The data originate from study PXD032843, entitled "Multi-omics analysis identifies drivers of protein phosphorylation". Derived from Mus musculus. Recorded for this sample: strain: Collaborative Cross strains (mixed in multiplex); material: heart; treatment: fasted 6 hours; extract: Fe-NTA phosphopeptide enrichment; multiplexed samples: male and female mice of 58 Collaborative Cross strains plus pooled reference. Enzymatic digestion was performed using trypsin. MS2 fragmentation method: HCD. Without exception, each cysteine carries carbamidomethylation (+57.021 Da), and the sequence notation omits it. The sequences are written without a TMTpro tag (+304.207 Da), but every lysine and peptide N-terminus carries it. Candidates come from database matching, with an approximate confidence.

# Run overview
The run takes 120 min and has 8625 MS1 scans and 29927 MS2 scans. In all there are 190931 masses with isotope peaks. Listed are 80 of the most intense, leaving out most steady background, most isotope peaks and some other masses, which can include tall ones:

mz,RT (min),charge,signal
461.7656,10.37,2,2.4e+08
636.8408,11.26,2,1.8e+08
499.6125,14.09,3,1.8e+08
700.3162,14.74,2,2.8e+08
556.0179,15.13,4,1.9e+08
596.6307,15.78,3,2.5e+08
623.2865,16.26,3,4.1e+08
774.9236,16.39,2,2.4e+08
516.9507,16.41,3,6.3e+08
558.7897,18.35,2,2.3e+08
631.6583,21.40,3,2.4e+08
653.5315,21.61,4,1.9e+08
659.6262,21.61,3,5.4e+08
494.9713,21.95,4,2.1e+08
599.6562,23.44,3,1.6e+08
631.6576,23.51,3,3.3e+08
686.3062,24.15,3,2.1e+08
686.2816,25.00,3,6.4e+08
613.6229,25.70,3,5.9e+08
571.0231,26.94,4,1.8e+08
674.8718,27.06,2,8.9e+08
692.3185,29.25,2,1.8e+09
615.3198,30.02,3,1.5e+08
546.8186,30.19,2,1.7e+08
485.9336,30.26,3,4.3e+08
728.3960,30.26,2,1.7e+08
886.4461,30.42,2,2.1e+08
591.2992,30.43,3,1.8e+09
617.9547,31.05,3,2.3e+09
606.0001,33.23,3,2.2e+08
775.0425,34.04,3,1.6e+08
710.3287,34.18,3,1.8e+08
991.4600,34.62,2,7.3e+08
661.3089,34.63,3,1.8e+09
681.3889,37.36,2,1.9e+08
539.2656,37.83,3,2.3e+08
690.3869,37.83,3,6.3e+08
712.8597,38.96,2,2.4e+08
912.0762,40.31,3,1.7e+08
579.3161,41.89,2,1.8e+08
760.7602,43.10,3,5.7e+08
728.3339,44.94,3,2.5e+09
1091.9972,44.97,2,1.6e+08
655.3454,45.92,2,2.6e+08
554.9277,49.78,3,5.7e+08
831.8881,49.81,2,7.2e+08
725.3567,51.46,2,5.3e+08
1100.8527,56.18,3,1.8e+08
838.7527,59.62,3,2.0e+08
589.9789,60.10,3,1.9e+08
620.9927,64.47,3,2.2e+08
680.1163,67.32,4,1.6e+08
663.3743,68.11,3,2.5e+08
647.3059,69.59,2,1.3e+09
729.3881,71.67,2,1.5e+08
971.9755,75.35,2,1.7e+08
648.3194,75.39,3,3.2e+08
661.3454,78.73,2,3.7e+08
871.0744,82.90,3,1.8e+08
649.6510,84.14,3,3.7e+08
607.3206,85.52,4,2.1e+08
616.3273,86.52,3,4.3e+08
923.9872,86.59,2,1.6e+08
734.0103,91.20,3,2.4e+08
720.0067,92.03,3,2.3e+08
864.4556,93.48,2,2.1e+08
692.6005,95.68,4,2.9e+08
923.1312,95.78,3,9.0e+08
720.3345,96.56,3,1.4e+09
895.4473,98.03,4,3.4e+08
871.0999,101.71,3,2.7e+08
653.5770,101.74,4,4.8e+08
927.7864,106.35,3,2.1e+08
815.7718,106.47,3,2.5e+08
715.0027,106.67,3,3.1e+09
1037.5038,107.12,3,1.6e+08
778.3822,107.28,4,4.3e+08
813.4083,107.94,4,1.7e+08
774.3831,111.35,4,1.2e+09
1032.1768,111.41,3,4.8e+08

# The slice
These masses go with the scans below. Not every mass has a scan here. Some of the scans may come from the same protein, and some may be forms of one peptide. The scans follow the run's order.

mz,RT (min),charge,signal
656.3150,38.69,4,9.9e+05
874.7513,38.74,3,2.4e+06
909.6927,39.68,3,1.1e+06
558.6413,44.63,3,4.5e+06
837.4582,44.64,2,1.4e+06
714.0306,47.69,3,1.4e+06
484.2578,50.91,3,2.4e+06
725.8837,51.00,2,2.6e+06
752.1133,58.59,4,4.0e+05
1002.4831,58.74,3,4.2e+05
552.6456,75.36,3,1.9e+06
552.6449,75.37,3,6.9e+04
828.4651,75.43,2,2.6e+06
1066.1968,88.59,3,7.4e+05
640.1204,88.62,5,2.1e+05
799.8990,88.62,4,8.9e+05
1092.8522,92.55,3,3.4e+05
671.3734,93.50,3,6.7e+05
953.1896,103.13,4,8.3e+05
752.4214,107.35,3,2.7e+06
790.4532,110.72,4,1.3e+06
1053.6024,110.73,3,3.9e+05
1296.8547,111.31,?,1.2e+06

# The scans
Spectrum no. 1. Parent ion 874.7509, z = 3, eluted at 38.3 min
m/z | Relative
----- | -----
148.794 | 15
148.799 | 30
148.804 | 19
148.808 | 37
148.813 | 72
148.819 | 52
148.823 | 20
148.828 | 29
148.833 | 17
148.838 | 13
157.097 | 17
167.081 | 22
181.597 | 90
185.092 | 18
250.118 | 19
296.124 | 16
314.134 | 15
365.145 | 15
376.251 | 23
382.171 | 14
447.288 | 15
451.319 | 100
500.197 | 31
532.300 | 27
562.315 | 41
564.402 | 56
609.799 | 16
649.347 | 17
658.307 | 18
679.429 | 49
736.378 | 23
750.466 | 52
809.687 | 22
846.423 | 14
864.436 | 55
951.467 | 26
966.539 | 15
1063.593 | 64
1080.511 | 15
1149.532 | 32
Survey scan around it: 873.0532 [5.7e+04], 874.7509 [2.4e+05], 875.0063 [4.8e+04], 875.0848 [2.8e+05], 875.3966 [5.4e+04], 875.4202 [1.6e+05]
Peptide: AADSSQSES[+79.9663]PSQPSEADIK (probable); else AADSSQSESPS[+79.9663]QPSEADIK (outside chance)
Localization is not certain.
From: Nuclear factor 1 A-type (Nfia, Q02780)
Interpreted peaks (top candidate): PS-28 internal = 157.097; PS-18 internal = 167.081; PS internal = 185.092; PSE-18 internal = 296.124; PSE internal = 314.134; b1 = 376.251; b2 = 447.288; y1 = 451.319; PSEAD internal = 500.197; y7^2 = 532.300; b3 = 562.315; y2 = 564.402; b4 = 649.347; y3 = 679.429; b5 = 736.378; y4 = 750.466; b6-18 = 846.423; b6 = 864.436; b7 = 951.467; y6 = 966.539; y7 = 1063.593; b8 = 1080.511; b9-98 = 1149.532

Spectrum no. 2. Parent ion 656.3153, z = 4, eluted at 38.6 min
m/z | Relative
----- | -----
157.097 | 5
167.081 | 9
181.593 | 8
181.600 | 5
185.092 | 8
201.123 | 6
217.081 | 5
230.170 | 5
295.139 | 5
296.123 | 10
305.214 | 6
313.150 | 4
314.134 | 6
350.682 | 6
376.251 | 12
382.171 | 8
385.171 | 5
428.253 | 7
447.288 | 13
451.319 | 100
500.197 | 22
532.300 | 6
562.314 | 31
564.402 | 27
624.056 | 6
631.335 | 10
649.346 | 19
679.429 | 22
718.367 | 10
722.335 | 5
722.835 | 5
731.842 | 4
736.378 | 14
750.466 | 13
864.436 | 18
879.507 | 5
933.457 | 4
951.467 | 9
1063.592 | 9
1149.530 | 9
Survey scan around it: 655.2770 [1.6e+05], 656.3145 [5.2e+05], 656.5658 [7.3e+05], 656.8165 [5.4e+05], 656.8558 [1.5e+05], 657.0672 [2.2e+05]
The same neutral mass as scan 1, at another charge and at about the same time. Recurring here: that scan's b6, b7, y1, y2, y3, y4, y7 and y7^2.
Peptide: AADSSQSES[+79.9663]PSQPSEADIK (probable); else AADSSQSESPS[+79.9663]QPSEADIK (outside chance)
Localization is not certain.
From: Nuclear factor 1 A-type (Nfia, Q02780)
Interpreted peaks (top candidate): PS-28 internal = 157.097; PS-18 internal = 167.081; PS internal = 185.092; SE internal = 217.081; PSQ-18 internal = 295.139; PSE-18 internal = 296.123; whole tag = 305.214; PSQ internal = 313.150; PSE internal = 314.134; b1 = 376.251; PSEA internal = 385.171; b2 = 447.288; y1 = 451.319; PSEAD internal = 500.197; y7^2 = 532.300; b3 = 562.314; y2 = 564.402; b4-18 = 631.335; b4 = 649.346; y3 = 679.429; b5-18 = 718.367; b5 = 736.378; y4 = 750.466; b6 = 864.436; y5 = 879.507; b7-18 = 933.457; b7 = 951.467; y7 = 1063.592; b9-98 = 1149.530

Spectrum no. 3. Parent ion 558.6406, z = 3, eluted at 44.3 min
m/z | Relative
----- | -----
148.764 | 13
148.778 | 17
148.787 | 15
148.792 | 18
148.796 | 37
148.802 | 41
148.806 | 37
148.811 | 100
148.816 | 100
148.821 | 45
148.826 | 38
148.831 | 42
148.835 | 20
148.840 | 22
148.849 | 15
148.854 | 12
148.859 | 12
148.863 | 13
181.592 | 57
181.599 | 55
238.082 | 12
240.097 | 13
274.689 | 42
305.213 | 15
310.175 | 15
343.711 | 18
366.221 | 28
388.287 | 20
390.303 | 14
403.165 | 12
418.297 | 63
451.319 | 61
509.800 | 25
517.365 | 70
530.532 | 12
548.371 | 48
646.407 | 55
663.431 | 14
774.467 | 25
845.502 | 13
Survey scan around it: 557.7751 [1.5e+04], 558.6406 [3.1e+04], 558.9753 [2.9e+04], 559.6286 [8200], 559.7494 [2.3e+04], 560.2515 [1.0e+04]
Peptide: LVEQANS[+79.9663]PK (secure)
From: Pre-mRNA-splicing factor SLU7 (Slu7, Q8BHJ9)
Interpreted peaks: y2^2 = 274.689; whole tag = 305.213; y4-98^2 = 366.221; a1 = 390.303; b1 = 418.297; y1 = 451.319; b2 = 517.365; y2 = 548.371; b3 = 646.407; b4 = 774.467; b5 = 845.502

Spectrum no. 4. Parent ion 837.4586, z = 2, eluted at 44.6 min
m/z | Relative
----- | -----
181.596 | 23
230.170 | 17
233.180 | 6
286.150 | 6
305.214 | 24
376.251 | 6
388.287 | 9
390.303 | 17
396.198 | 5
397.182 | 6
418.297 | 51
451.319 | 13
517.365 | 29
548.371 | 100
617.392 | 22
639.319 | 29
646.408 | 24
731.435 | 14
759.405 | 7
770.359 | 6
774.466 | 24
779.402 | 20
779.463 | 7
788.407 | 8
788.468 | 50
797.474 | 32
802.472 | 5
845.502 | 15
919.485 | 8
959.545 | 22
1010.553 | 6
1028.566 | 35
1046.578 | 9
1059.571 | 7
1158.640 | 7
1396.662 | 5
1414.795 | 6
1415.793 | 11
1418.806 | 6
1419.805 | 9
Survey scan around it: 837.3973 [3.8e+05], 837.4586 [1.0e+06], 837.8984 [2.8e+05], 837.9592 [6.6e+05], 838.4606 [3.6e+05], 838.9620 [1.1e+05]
Same neutral mass as scan 3, at another charge and at about the same time. Shared peaks include scan 3's b1, b2, b3, b4, b5, y1 and y2.
Peptide: LVEQANS[+79.9663]PK (secure)
From: Pre-mRNA-splicing factor SLU7 (Slu7, Q8BHJ9)
Interpreted peaks: whole tag = 305.214; a1 = 390.303; b1 = 418.297; y1 = 451.319; b2 = 517.365; y2 = 548.371; y3-98 = 617.392; b3 = 646.408; y4-98 = 731.435; b4 = 774.466; parent-98^2 = 788.468; y5-98 = 802.472; b5 = 845.502; b6 = 959.545; b7-98 = 1028.566; y7-98 = 1059.571; y8-98 = 1158.640

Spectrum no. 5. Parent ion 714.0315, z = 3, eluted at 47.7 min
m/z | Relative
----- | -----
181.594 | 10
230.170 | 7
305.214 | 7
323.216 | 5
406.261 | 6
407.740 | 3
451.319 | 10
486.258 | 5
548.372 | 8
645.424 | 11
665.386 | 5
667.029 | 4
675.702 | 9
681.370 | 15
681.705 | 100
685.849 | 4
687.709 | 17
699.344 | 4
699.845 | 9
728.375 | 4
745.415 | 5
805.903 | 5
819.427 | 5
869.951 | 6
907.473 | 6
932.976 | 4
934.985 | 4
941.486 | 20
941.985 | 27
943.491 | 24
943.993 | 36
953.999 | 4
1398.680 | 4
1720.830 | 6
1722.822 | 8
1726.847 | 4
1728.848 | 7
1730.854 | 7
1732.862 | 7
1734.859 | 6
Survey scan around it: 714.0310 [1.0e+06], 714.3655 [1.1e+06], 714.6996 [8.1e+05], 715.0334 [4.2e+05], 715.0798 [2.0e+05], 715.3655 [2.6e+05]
Peptide: no peptide assigned

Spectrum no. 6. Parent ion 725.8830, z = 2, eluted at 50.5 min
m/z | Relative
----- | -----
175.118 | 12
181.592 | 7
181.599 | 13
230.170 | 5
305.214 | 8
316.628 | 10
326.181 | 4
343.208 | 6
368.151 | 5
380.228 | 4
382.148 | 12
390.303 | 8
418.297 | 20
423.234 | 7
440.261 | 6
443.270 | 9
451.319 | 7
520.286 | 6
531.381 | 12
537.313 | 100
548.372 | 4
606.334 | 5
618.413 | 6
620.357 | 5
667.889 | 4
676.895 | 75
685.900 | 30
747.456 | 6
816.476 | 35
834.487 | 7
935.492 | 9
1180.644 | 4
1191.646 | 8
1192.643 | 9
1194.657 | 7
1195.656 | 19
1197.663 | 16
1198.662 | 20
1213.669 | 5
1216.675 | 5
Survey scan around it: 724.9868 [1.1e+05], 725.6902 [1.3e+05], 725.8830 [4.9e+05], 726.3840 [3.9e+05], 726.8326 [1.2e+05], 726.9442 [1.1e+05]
Peptide: ILSES[+79.9663]PPPAR (secure)
From: Tripartite motif-containing protein 72 (Trim72, Q1XH17)
Interpreted peaks: y1 = 175.118; whole tag = 305.214; y3-17 = 326.181; y3 = 343.208; a1 = 390.303; b1 = 418.297; y4-17 = 423.234; y4 = 440.261; y5-17 = 520.286; b2 = 531.381; y5 = 537.313; y6-98 = 606.334; b3 = 618.413; parent-98^2 = 676.895; b4 = 747.456; b5-98 = 816.476; y9-98 = 935.492

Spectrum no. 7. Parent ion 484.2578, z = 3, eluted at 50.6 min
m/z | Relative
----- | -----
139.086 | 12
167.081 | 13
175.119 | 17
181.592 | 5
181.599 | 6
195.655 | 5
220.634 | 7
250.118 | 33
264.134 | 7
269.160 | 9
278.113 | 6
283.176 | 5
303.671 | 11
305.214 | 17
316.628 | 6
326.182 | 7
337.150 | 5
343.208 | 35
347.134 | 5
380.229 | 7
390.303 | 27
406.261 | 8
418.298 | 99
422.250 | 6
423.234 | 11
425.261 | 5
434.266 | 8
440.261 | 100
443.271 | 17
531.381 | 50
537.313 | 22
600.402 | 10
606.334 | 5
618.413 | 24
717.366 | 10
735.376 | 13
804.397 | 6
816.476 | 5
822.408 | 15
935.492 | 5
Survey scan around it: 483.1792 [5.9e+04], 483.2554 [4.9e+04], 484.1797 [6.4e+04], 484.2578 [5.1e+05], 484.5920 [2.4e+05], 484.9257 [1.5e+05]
The same neutral mass as scan 6, at another charge and at about the same time. Shared peaks include scan 6's b1, b2, b3, y1, y3, y4 and y5.
Peptide: ILSES[+79.9663]PPPAR (secure)
From: Tripartite motif-containing protein 72 (Trim72, Q1XH17)
Interpreted peaks: y1 = 175.119; y4^2 = 220.634; y5^2 = 269.160; y6-98^2 = 303.671; whole tag = 305.214; y3-17 = 326.182; y3 = 343.208; a1 = 390.303; b1 = 418.298; y4-18 = 422.250; y4-17 = 423.234; y4 = 440.261; b2 = 531.381; y5 = 537.313; b3-18 = 600.402; y6-98 = 606.334; b3 = 618.413; y7-98 = 735.376; b5-98 = 816.476; y8-98 = 822.408; y9-98 = 935.492

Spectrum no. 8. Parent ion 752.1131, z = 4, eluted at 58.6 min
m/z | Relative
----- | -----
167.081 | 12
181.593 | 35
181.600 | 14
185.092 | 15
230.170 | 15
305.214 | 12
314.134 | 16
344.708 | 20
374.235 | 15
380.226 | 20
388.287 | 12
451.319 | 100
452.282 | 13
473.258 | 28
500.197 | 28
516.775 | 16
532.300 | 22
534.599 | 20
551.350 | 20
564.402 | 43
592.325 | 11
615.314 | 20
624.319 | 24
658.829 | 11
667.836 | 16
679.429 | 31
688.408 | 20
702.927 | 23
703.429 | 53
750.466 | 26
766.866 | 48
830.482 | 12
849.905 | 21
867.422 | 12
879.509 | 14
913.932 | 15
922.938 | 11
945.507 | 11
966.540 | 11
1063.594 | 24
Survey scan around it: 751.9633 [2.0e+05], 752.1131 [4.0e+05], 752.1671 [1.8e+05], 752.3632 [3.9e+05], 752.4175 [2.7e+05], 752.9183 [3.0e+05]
Relative to scan 2, this peptide measures about 383.19 Da heavier. The peaks in common include that scan's y1, y2, y3, y4, y5, y7 and y7^2. Moved by the same mass: that scan's b2 to 830.482 (b5 here), b3 to 945.507 (b6 here).
Peptide: FVHAADSSQSES[+79.9663]PSQPSEADIK (uncertain); else FVHAADSS[+79.9663]QSESPSQPSEADIK (outside chance); else FVHAADSSQS[+79.9663]ESPSQPSEADIK (outside chance)
Localization is not certain.
From: Nuclear factor 1 A-type (Nfia, Q02780)
Interpreted peaks (top candidate): PS-18 internal = 167.081; PS internal = 185.092; whole tag = 305.214; PSE internal = 314.134; b3^2 = 344.708; b4^2 = 380.226; y1 = 451.319; b1 = 452.282; b6^2 = 473.258; PSEAD internal = 500.197; b7^2 = 516.775; y7^2 = 532.300; b2 = 551.350; y2 = 564.402; b9-18^2 = 615.314; b9^2 = 624.319; b10-18^2 = 658.829; b10^2 = 667.836; y3 = 679.429; b3 = 688.408; y4 = 750.466; b12-98^2 = 766.866; b5 = 830.482; y5 = 879.509; b15-98^2 = 922.938; b6 = 945.507; y6 = 966.540; y7 = 1063.594

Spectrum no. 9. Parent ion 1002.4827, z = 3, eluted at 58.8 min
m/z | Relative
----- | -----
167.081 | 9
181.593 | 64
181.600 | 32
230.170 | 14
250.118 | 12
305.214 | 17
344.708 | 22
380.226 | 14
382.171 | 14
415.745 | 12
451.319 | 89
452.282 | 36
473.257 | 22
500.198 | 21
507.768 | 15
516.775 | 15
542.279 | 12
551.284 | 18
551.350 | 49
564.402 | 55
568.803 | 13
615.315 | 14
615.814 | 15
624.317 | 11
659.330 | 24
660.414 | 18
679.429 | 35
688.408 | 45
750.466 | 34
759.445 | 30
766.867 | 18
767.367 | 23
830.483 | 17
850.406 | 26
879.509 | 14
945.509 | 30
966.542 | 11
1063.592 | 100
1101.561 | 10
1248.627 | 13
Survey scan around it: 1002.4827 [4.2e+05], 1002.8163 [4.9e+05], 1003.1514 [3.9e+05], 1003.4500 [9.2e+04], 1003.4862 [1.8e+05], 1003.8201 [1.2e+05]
Peptide: FVHAADSS[+79.9663]QSESPSQPSEADIK (uncertain); else FVHAADS[+79.9663]SQSESPSQPSEADIK (outside chance); else FVHAADSSQSES[+79.9663]PSQPSEADIK (outside chance)
Localization is not certain.
From: Nuclear factor 1 A-type (Nfia, Q02780)
Interpreted peaks (top candidate): whole tag = 305.214; b3^2 = 344.708; b4^2 = 380.226; b5^2 = 415.745; y1 = 451.319; b1 = 452.282; b6^2 = 473.257; PSEAD internal = 500.198; b7-18^2 = 507.768; b7^2 = 516.775; b8-98^2 = 551.284; b2 = 551.350; y2 = 564.402; b9-98^2 = 615.315; b9-98^2 isotope = 615.814; a3 = 660.414; y3 = 679.429; b3 = 688.408; y4 = 750.466; b4 = 759.445; b12-98^2 = 766.867; b12-98^2 isotope = 767.367; b5 = 830.483; y5 = 879.509; b6 = 945.509; y6 = 966.542; y7 = 1063.592; b8-98 = 1101.561

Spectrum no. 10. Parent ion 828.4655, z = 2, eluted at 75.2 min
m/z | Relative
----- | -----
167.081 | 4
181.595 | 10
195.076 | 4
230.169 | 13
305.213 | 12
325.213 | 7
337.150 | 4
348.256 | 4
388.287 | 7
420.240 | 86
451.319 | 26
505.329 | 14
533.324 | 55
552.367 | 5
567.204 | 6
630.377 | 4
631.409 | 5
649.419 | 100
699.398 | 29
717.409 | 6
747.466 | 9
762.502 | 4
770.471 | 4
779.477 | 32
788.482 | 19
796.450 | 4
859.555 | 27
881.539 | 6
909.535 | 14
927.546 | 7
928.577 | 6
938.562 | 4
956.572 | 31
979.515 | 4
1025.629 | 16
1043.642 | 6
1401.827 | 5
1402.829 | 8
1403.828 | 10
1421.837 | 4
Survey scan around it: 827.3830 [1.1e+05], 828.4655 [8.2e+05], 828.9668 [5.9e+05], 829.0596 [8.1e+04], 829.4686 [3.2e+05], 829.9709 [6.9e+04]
Peptide: DLPS[+79.9663]PLPTK (secure)
From: Cold shock domain-containing protein C2 (Csdc2, Q91YQ3)
Interpreted peaks: whole tag = 305.213; b1 = 420.240; y1 = 451.319; a2 = 505.329; b2 = 533.324; y2 = 552.367; b3 = 630.377; y3-18 = 631.409; y3 = 649.419; b4-98 = 699.398; y4 = 762.502; parent-98^2 = 779.477; b5-98 = 796.450; y5 = 859.555; b6-98 = 909.535; y6-98 = 928.577; y7-98 = 1025.629

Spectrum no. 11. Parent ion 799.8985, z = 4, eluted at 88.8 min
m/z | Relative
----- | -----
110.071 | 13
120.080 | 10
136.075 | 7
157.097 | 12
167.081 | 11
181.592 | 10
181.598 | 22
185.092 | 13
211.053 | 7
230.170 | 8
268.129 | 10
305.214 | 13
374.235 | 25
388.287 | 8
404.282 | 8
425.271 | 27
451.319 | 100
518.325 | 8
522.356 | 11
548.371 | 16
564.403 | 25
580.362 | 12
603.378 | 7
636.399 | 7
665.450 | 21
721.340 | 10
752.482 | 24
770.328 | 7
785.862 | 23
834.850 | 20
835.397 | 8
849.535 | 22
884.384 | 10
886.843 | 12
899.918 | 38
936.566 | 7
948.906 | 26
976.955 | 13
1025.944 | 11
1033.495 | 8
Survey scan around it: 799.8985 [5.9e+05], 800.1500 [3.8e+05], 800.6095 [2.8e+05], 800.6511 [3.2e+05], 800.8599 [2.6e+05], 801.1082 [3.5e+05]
Peptide: S[+79.9663]PGSGSQSSGWHEVEPGLPSPSTLK (probable)
From: Nuclear factor 1 A-type (Nfia, Q02780)
Interpreted peaks: Imm-H = 110.071; PS-28 internal = 157.097; PS-18 internal = 167.081; PS internal = 185.092; whole tag = 305.214; y5^2 = 425.271; y1 = 451.319; y2 = 564.403; y3 = 665.450; b12-98^2 = 721.340; y4 = 752.482; b13-98^2 = 785.862; b13^2 = 834.850; b14-98^2 = 835.397; y5 = 849.535; b14^2 = 884.384; b15-98^2 = 899.918; y6 = 936.566; b15^2 = 948.906; b17-98^2 = 976.955; b17^2 = 1025.944; b18-98^2 = 1033.495

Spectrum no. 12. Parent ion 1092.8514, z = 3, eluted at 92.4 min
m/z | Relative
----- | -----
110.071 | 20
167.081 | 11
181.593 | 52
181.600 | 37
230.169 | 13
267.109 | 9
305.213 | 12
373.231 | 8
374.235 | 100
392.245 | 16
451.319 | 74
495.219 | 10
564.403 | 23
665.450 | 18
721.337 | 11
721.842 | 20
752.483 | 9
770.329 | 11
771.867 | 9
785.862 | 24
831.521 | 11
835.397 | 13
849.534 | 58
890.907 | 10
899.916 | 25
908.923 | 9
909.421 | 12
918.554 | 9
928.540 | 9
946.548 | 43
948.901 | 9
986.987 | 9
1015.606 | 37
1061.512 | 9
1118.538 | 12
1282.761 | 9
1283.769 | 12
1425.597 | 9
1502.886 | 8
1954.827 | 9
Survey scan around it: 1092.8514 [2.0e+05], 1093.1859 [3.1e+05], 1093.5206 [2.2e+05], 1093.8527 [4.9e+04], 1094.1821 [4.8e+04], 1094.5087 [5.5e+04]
Peptide: SPGSGS[+79.9663]QSSGWHEVEPGLPS[+79.9663]PSTLK (outside chance); else S[+79.9663]PGSGSQSSGWHEVEPGLPS[+79.9663]PSTLK (outside chance); else SPGS[+79.9663]GSQSSGWHEVEPGLPS[+79.9663]PSTLK (outside chance); else SPGSGSQS[+79.9663]SGWHEVEPGLPS[+79.9663]PSTLK (outside chance)
Localization is not certain.
From: Nuclear factor 1 A-type (Nfia, Q02780)
Interpreted peaks (top candidate): Imm-H = 110.071; HE internal = 267.109; whole tag = 305.213; b1 = 392.245; y1 = 451.319; HEVE internal = 495.219; y2 = 564.403; y3 = 665.450; b12-98^2 = 721.337; y4 = 752.483; b12^2 = 770.329; b13-98^2 = 785.862; y5-18 = 831.521; b14-98^2 = 835.397; y5 = 849.534; b15-98^2 = 899.916; y6-98 = 918.554; b15^2 = 948.901; y7-98 = 1015.606; b9-98 = 1061.512; b10-98 = 1118.538; y10-98 = 1282.761; y10-98 isotope = 1283.769

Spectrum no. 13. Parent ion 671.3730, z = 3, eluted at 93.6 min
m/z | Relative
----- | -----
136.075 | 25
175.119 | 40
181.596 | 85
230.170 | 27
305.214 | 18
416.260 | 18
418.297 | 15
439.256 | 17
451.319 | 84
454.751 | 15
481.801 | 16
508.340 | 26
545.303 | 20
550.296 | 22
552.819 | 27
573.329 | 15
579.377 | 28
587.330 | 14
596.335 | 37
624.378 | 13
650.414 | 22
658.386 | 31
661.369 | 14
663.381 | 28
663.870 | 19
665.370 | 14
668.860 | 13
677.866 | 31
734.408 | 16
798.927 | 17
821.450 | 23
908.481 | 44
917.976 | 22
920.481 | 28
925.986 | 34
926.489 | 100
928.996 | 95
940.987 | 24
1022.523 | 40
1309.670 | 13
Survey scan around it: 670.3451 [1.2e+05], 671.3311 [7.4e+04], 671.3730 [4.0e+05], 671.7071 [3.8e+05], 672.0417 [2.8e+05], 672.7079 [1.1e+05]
Peptide: RELSSLNSYLEQLR (secure)
From: Tripartite motif-containing protein 72 (Trim72, Q1XH17)
Interpreted peaks: Imm-Y = 136.075; y1 = 175.119; whole tag = 305.214; y3 = 416.260; b5^2 = 439.256; y4 = 545.303; b7^2 = 552.819; b2-17 = 573.329; b8-18^2 = 587.330; b8^2 = 596.335; y5 = 658.386; parent-18^3 = 665.370; b9-18^2 = 668.860; b9^2 = 677.866; b10^2 = 734.408; b11^2 = 798.927; y6 = 821.450; y7 = 908.481; y8 = 1022.523; y11 = 1309.670

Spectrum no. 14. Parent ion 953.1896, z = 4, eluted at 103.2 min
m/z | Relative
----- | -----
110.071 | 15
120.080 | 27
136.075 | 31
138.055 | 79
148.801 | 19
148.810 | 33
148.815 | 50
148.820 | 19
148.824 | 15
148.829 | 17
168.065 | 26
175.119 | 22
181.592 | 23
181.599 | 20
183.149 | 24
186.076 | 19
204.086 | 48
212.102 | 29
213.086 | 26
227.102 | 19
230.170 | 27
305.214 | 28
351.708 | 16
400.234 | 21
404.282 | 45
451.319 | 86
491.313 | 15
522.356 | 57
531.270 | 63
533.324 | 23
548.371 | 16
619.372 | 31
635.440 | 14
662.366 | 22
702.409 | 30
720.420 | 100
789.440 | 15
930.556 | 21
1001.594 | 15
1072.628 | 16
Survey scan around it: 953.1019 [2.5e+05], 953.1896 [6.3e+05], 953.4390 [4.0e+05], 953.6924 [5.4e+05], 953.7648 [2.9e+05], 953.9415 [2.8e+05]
Peptide: VSQTPIAAGTGPNFSLSDLESSSYYSM[+15.9949]S[+79.9663]PGAMR picked at isotope +1 (uncertain); else VSQTPIAAGTGPNFSLSDLESSSYYS[+79.9663]M[+15.9949]SPGAMR picked at isotope +1 (outside chance); else VSQTPIAAGTGPNFSLSDLESSSY[+79.9663]YSM[+15.9949]SPGAMR picked at isotope +1 (outside chance); else VSQTPIAAGTGPNFSLSDLESSSYY[+79.9663]SM[+15.9949]SPGAMR picked at isotope +1 (outside chance)
Localization is not certain.
From: Nuclear factor 1 A-type (Nfia, Q02780), if the peptide is right
Interpreted peaks (top candidate): Imm-F = 120.080; Imm-Y = 136.075; y1 = 175.119; whole tag = 305.214; b1 = 404.282; b2 = 491.313; y5 = 531.270; b3 = 619.372; b4-18 = 702.409; b4 = 720.420; b6 = 930.556; b7 = 1001.594; b8 = 1072.628

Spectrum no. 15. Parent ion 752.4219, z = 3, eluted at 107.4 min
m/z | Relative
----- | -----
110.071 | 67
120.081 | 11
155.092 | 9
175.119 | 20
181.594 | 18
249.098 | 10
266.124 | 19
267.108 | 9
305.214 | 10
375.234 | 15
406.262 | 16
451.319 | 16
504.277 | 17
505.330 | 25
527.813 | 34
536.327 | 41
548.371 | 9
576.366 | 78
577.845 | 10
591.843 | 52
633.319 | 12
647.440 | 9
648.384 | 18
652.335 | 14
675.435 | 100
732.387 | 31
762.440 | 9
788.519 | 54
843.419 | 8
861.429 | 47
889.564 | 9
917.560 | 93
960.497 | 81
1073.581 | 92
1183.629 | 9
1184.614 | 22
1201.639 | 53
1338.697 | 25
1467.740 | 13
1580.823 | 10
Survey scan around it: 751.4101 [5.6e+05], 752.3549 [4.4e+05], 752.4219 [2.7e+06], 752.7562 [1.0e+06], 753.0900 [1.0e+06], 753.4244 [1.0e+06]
Peptide: TVAVLEHQLVEVEETVR (secure)
From: Tripartite motif-containing protein 72 (Trim72, Q1XH17)
Interpreted peaks: Imm-H = 110.071; y1 = 175.119; EH-18 internal = 249.098; HQ internal = 266.124; EH internal = 267.108; whole tag = 305.214; y3 = 375.234; b1 = 406.262; y4 = 504.277; b2 = 505.330; b7^2 = 527.813; a3 = 548.371; b3 = 576.366; b8^2 = 591.843; y5 = 633.319; a4 = 647.440; b9^2 = 648.384; b4 = 675.435; y6 = 732.387; b11^2 = 762.440; b5 = 788.519; y7-18 = 843.419; y7 = 861.429; a6 = 889.564; b6 = 917.560; y8 = 960.497; y9 = 1073.581; y10-18 = 1183.629; y10-17 = 1184.614; y10 = 1201.639; y11 = 1338.697; y12 = 1467.740; y13 = 1580.823

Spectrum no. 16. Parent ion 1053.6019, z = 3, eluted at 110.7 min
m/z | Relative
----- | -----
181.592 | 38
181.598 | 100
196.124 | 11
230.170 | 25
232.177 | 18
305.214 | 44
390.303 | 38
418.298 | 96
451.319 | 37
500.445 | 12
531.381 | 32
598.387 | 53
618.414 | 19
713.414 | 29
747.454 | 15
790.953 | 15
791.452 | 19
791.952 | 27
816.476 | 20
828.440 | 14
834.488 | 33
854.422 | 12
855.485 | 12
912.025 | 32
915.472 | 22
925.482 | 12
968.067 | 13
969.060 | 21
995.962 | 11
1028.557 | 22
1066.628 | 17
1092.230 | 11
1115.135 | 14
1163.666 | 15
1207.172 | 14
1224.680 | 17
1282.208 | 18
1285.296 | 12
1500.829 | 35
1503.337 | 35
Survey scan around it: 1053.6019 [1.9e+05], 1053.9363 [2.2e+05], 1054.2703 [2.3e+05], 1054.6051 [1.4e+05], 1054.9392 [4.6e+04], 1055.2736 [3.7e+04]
Against scan 7, this peptide measures about 1708.03 Da heavier. Shared peaks include that scan's b1, b2 and b3.
Peptide: ILSESPPPARLDIQLPVISDDFK (secure)
From: Tripartite motif-containing protein 72 (Trim72, Q1XH17)
Interpreted peaks: whole tag = 305.214; a1 = 390.303; b1 = 418.298; y1 = 451.319; b2 = 531.381; y2 = 598.387; b3 = 618.414; y3 = 713.414; b4 = 747.454; b12^2 = 790.953; b12^2 isotope = 791.452; b12^2 2nd isotope = 791.952; b5-18 = 816.476; y4 = 828.440; b5 = 834.488; y5 = 915.472; b15^2 = 968.067; y6 = 1028.557; y8 = 1224.680

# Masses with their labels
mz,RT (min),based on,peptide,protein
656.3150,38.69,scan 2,AADSSQSES[+79.9663]PSQPSEADIK (site uncertain),Nfia
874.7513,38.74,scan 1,AADSSQSES[+79.9663]PSQPSEADIK (site uncertain),Nfia
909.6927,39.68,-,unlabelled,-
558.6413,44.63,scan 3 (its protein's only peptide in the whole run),LVEQANS[+79.9663]PK,Slu7 (rests on one peptide)
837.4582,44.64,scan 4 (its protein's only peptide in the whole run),LVEQANS[+79.9663]PK,Slu7 (rests on one peptide)
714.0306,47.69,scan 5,unlabelled,-
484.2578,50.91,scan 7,ILSES[+79.9663]PPPAR,Trim72
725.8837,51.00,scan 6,ILSES[+79.9663]PPPAR,Trim72
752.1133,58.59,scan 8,FVHAADSSQSES[+79.9663]PSQPSEADIK (site uncertain),Nfia
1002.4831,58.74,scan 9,FVHAADSS[+79.9663]QSESPSQPSEADIK (site uncertain),Nfia
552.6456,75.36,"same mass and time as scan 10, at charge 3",DLPS[+79.9663]PLPTK,Csdc2
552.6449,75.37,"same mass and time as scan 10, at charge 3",DLPS[+79.9663]PLPTK,Csdc2
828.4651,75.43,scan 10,DLPS[+79.9663]PLPTK,Csdc2
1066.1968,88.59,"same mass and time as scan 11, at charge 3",S[+79.9663]PGSGSQSSGWHEVEPGLPSPSTLK,Nfia
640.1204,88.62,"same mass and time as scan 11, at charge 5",S[+79.9663]PGSGSQSSGWHEVEPGLPSPSTLK,Nfia
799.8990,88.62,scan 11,S[+79.9663]PGSGSQSSGWHEVEPGLPSPSTLK,Nfia
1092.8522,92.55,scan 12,SPGSGS[+79.9663]QSSGWHEVEPGLPS[+79.9663]PSTLK (site uncertain),Nfia
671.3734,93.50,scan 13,RELSSLNSYLEQLR,Trim72
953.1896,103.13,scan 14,VSQTPIAAGTGPNFSLSDLESSSYYSM[+15.9949]S[+79.9663]PGAMR picked at isotope +1 (uncertain),"Nfia, if the peptide is right"
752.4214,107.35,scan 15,TVAVLEHQLVEVEETVR,Trim72
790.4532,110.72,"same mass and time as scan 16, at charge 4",ILSESPPPARLDIQLPVISDDFK,Trim72
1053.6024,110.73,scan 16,ILSESPPPARLDIQLPVISDDFK,Trim72
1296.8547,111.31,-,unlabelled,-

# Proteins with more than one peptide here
- Scans 1, 2, 8, 9, 11 and 12: 3 peptides of Nuclear factor 1 A-type (Nfia, Q02780). These scans cover residues 205-226 and 323-347 of its 532 residues. Scan 14 may belong here too.
- Scans 6, 7, 13, 15 and 16: 4 peptides of Tripartite motif-containing protein 72 (Trim72, Q1XH17). These scans cover residues 150-166, 207-220 and 251-273 of its 477 residues.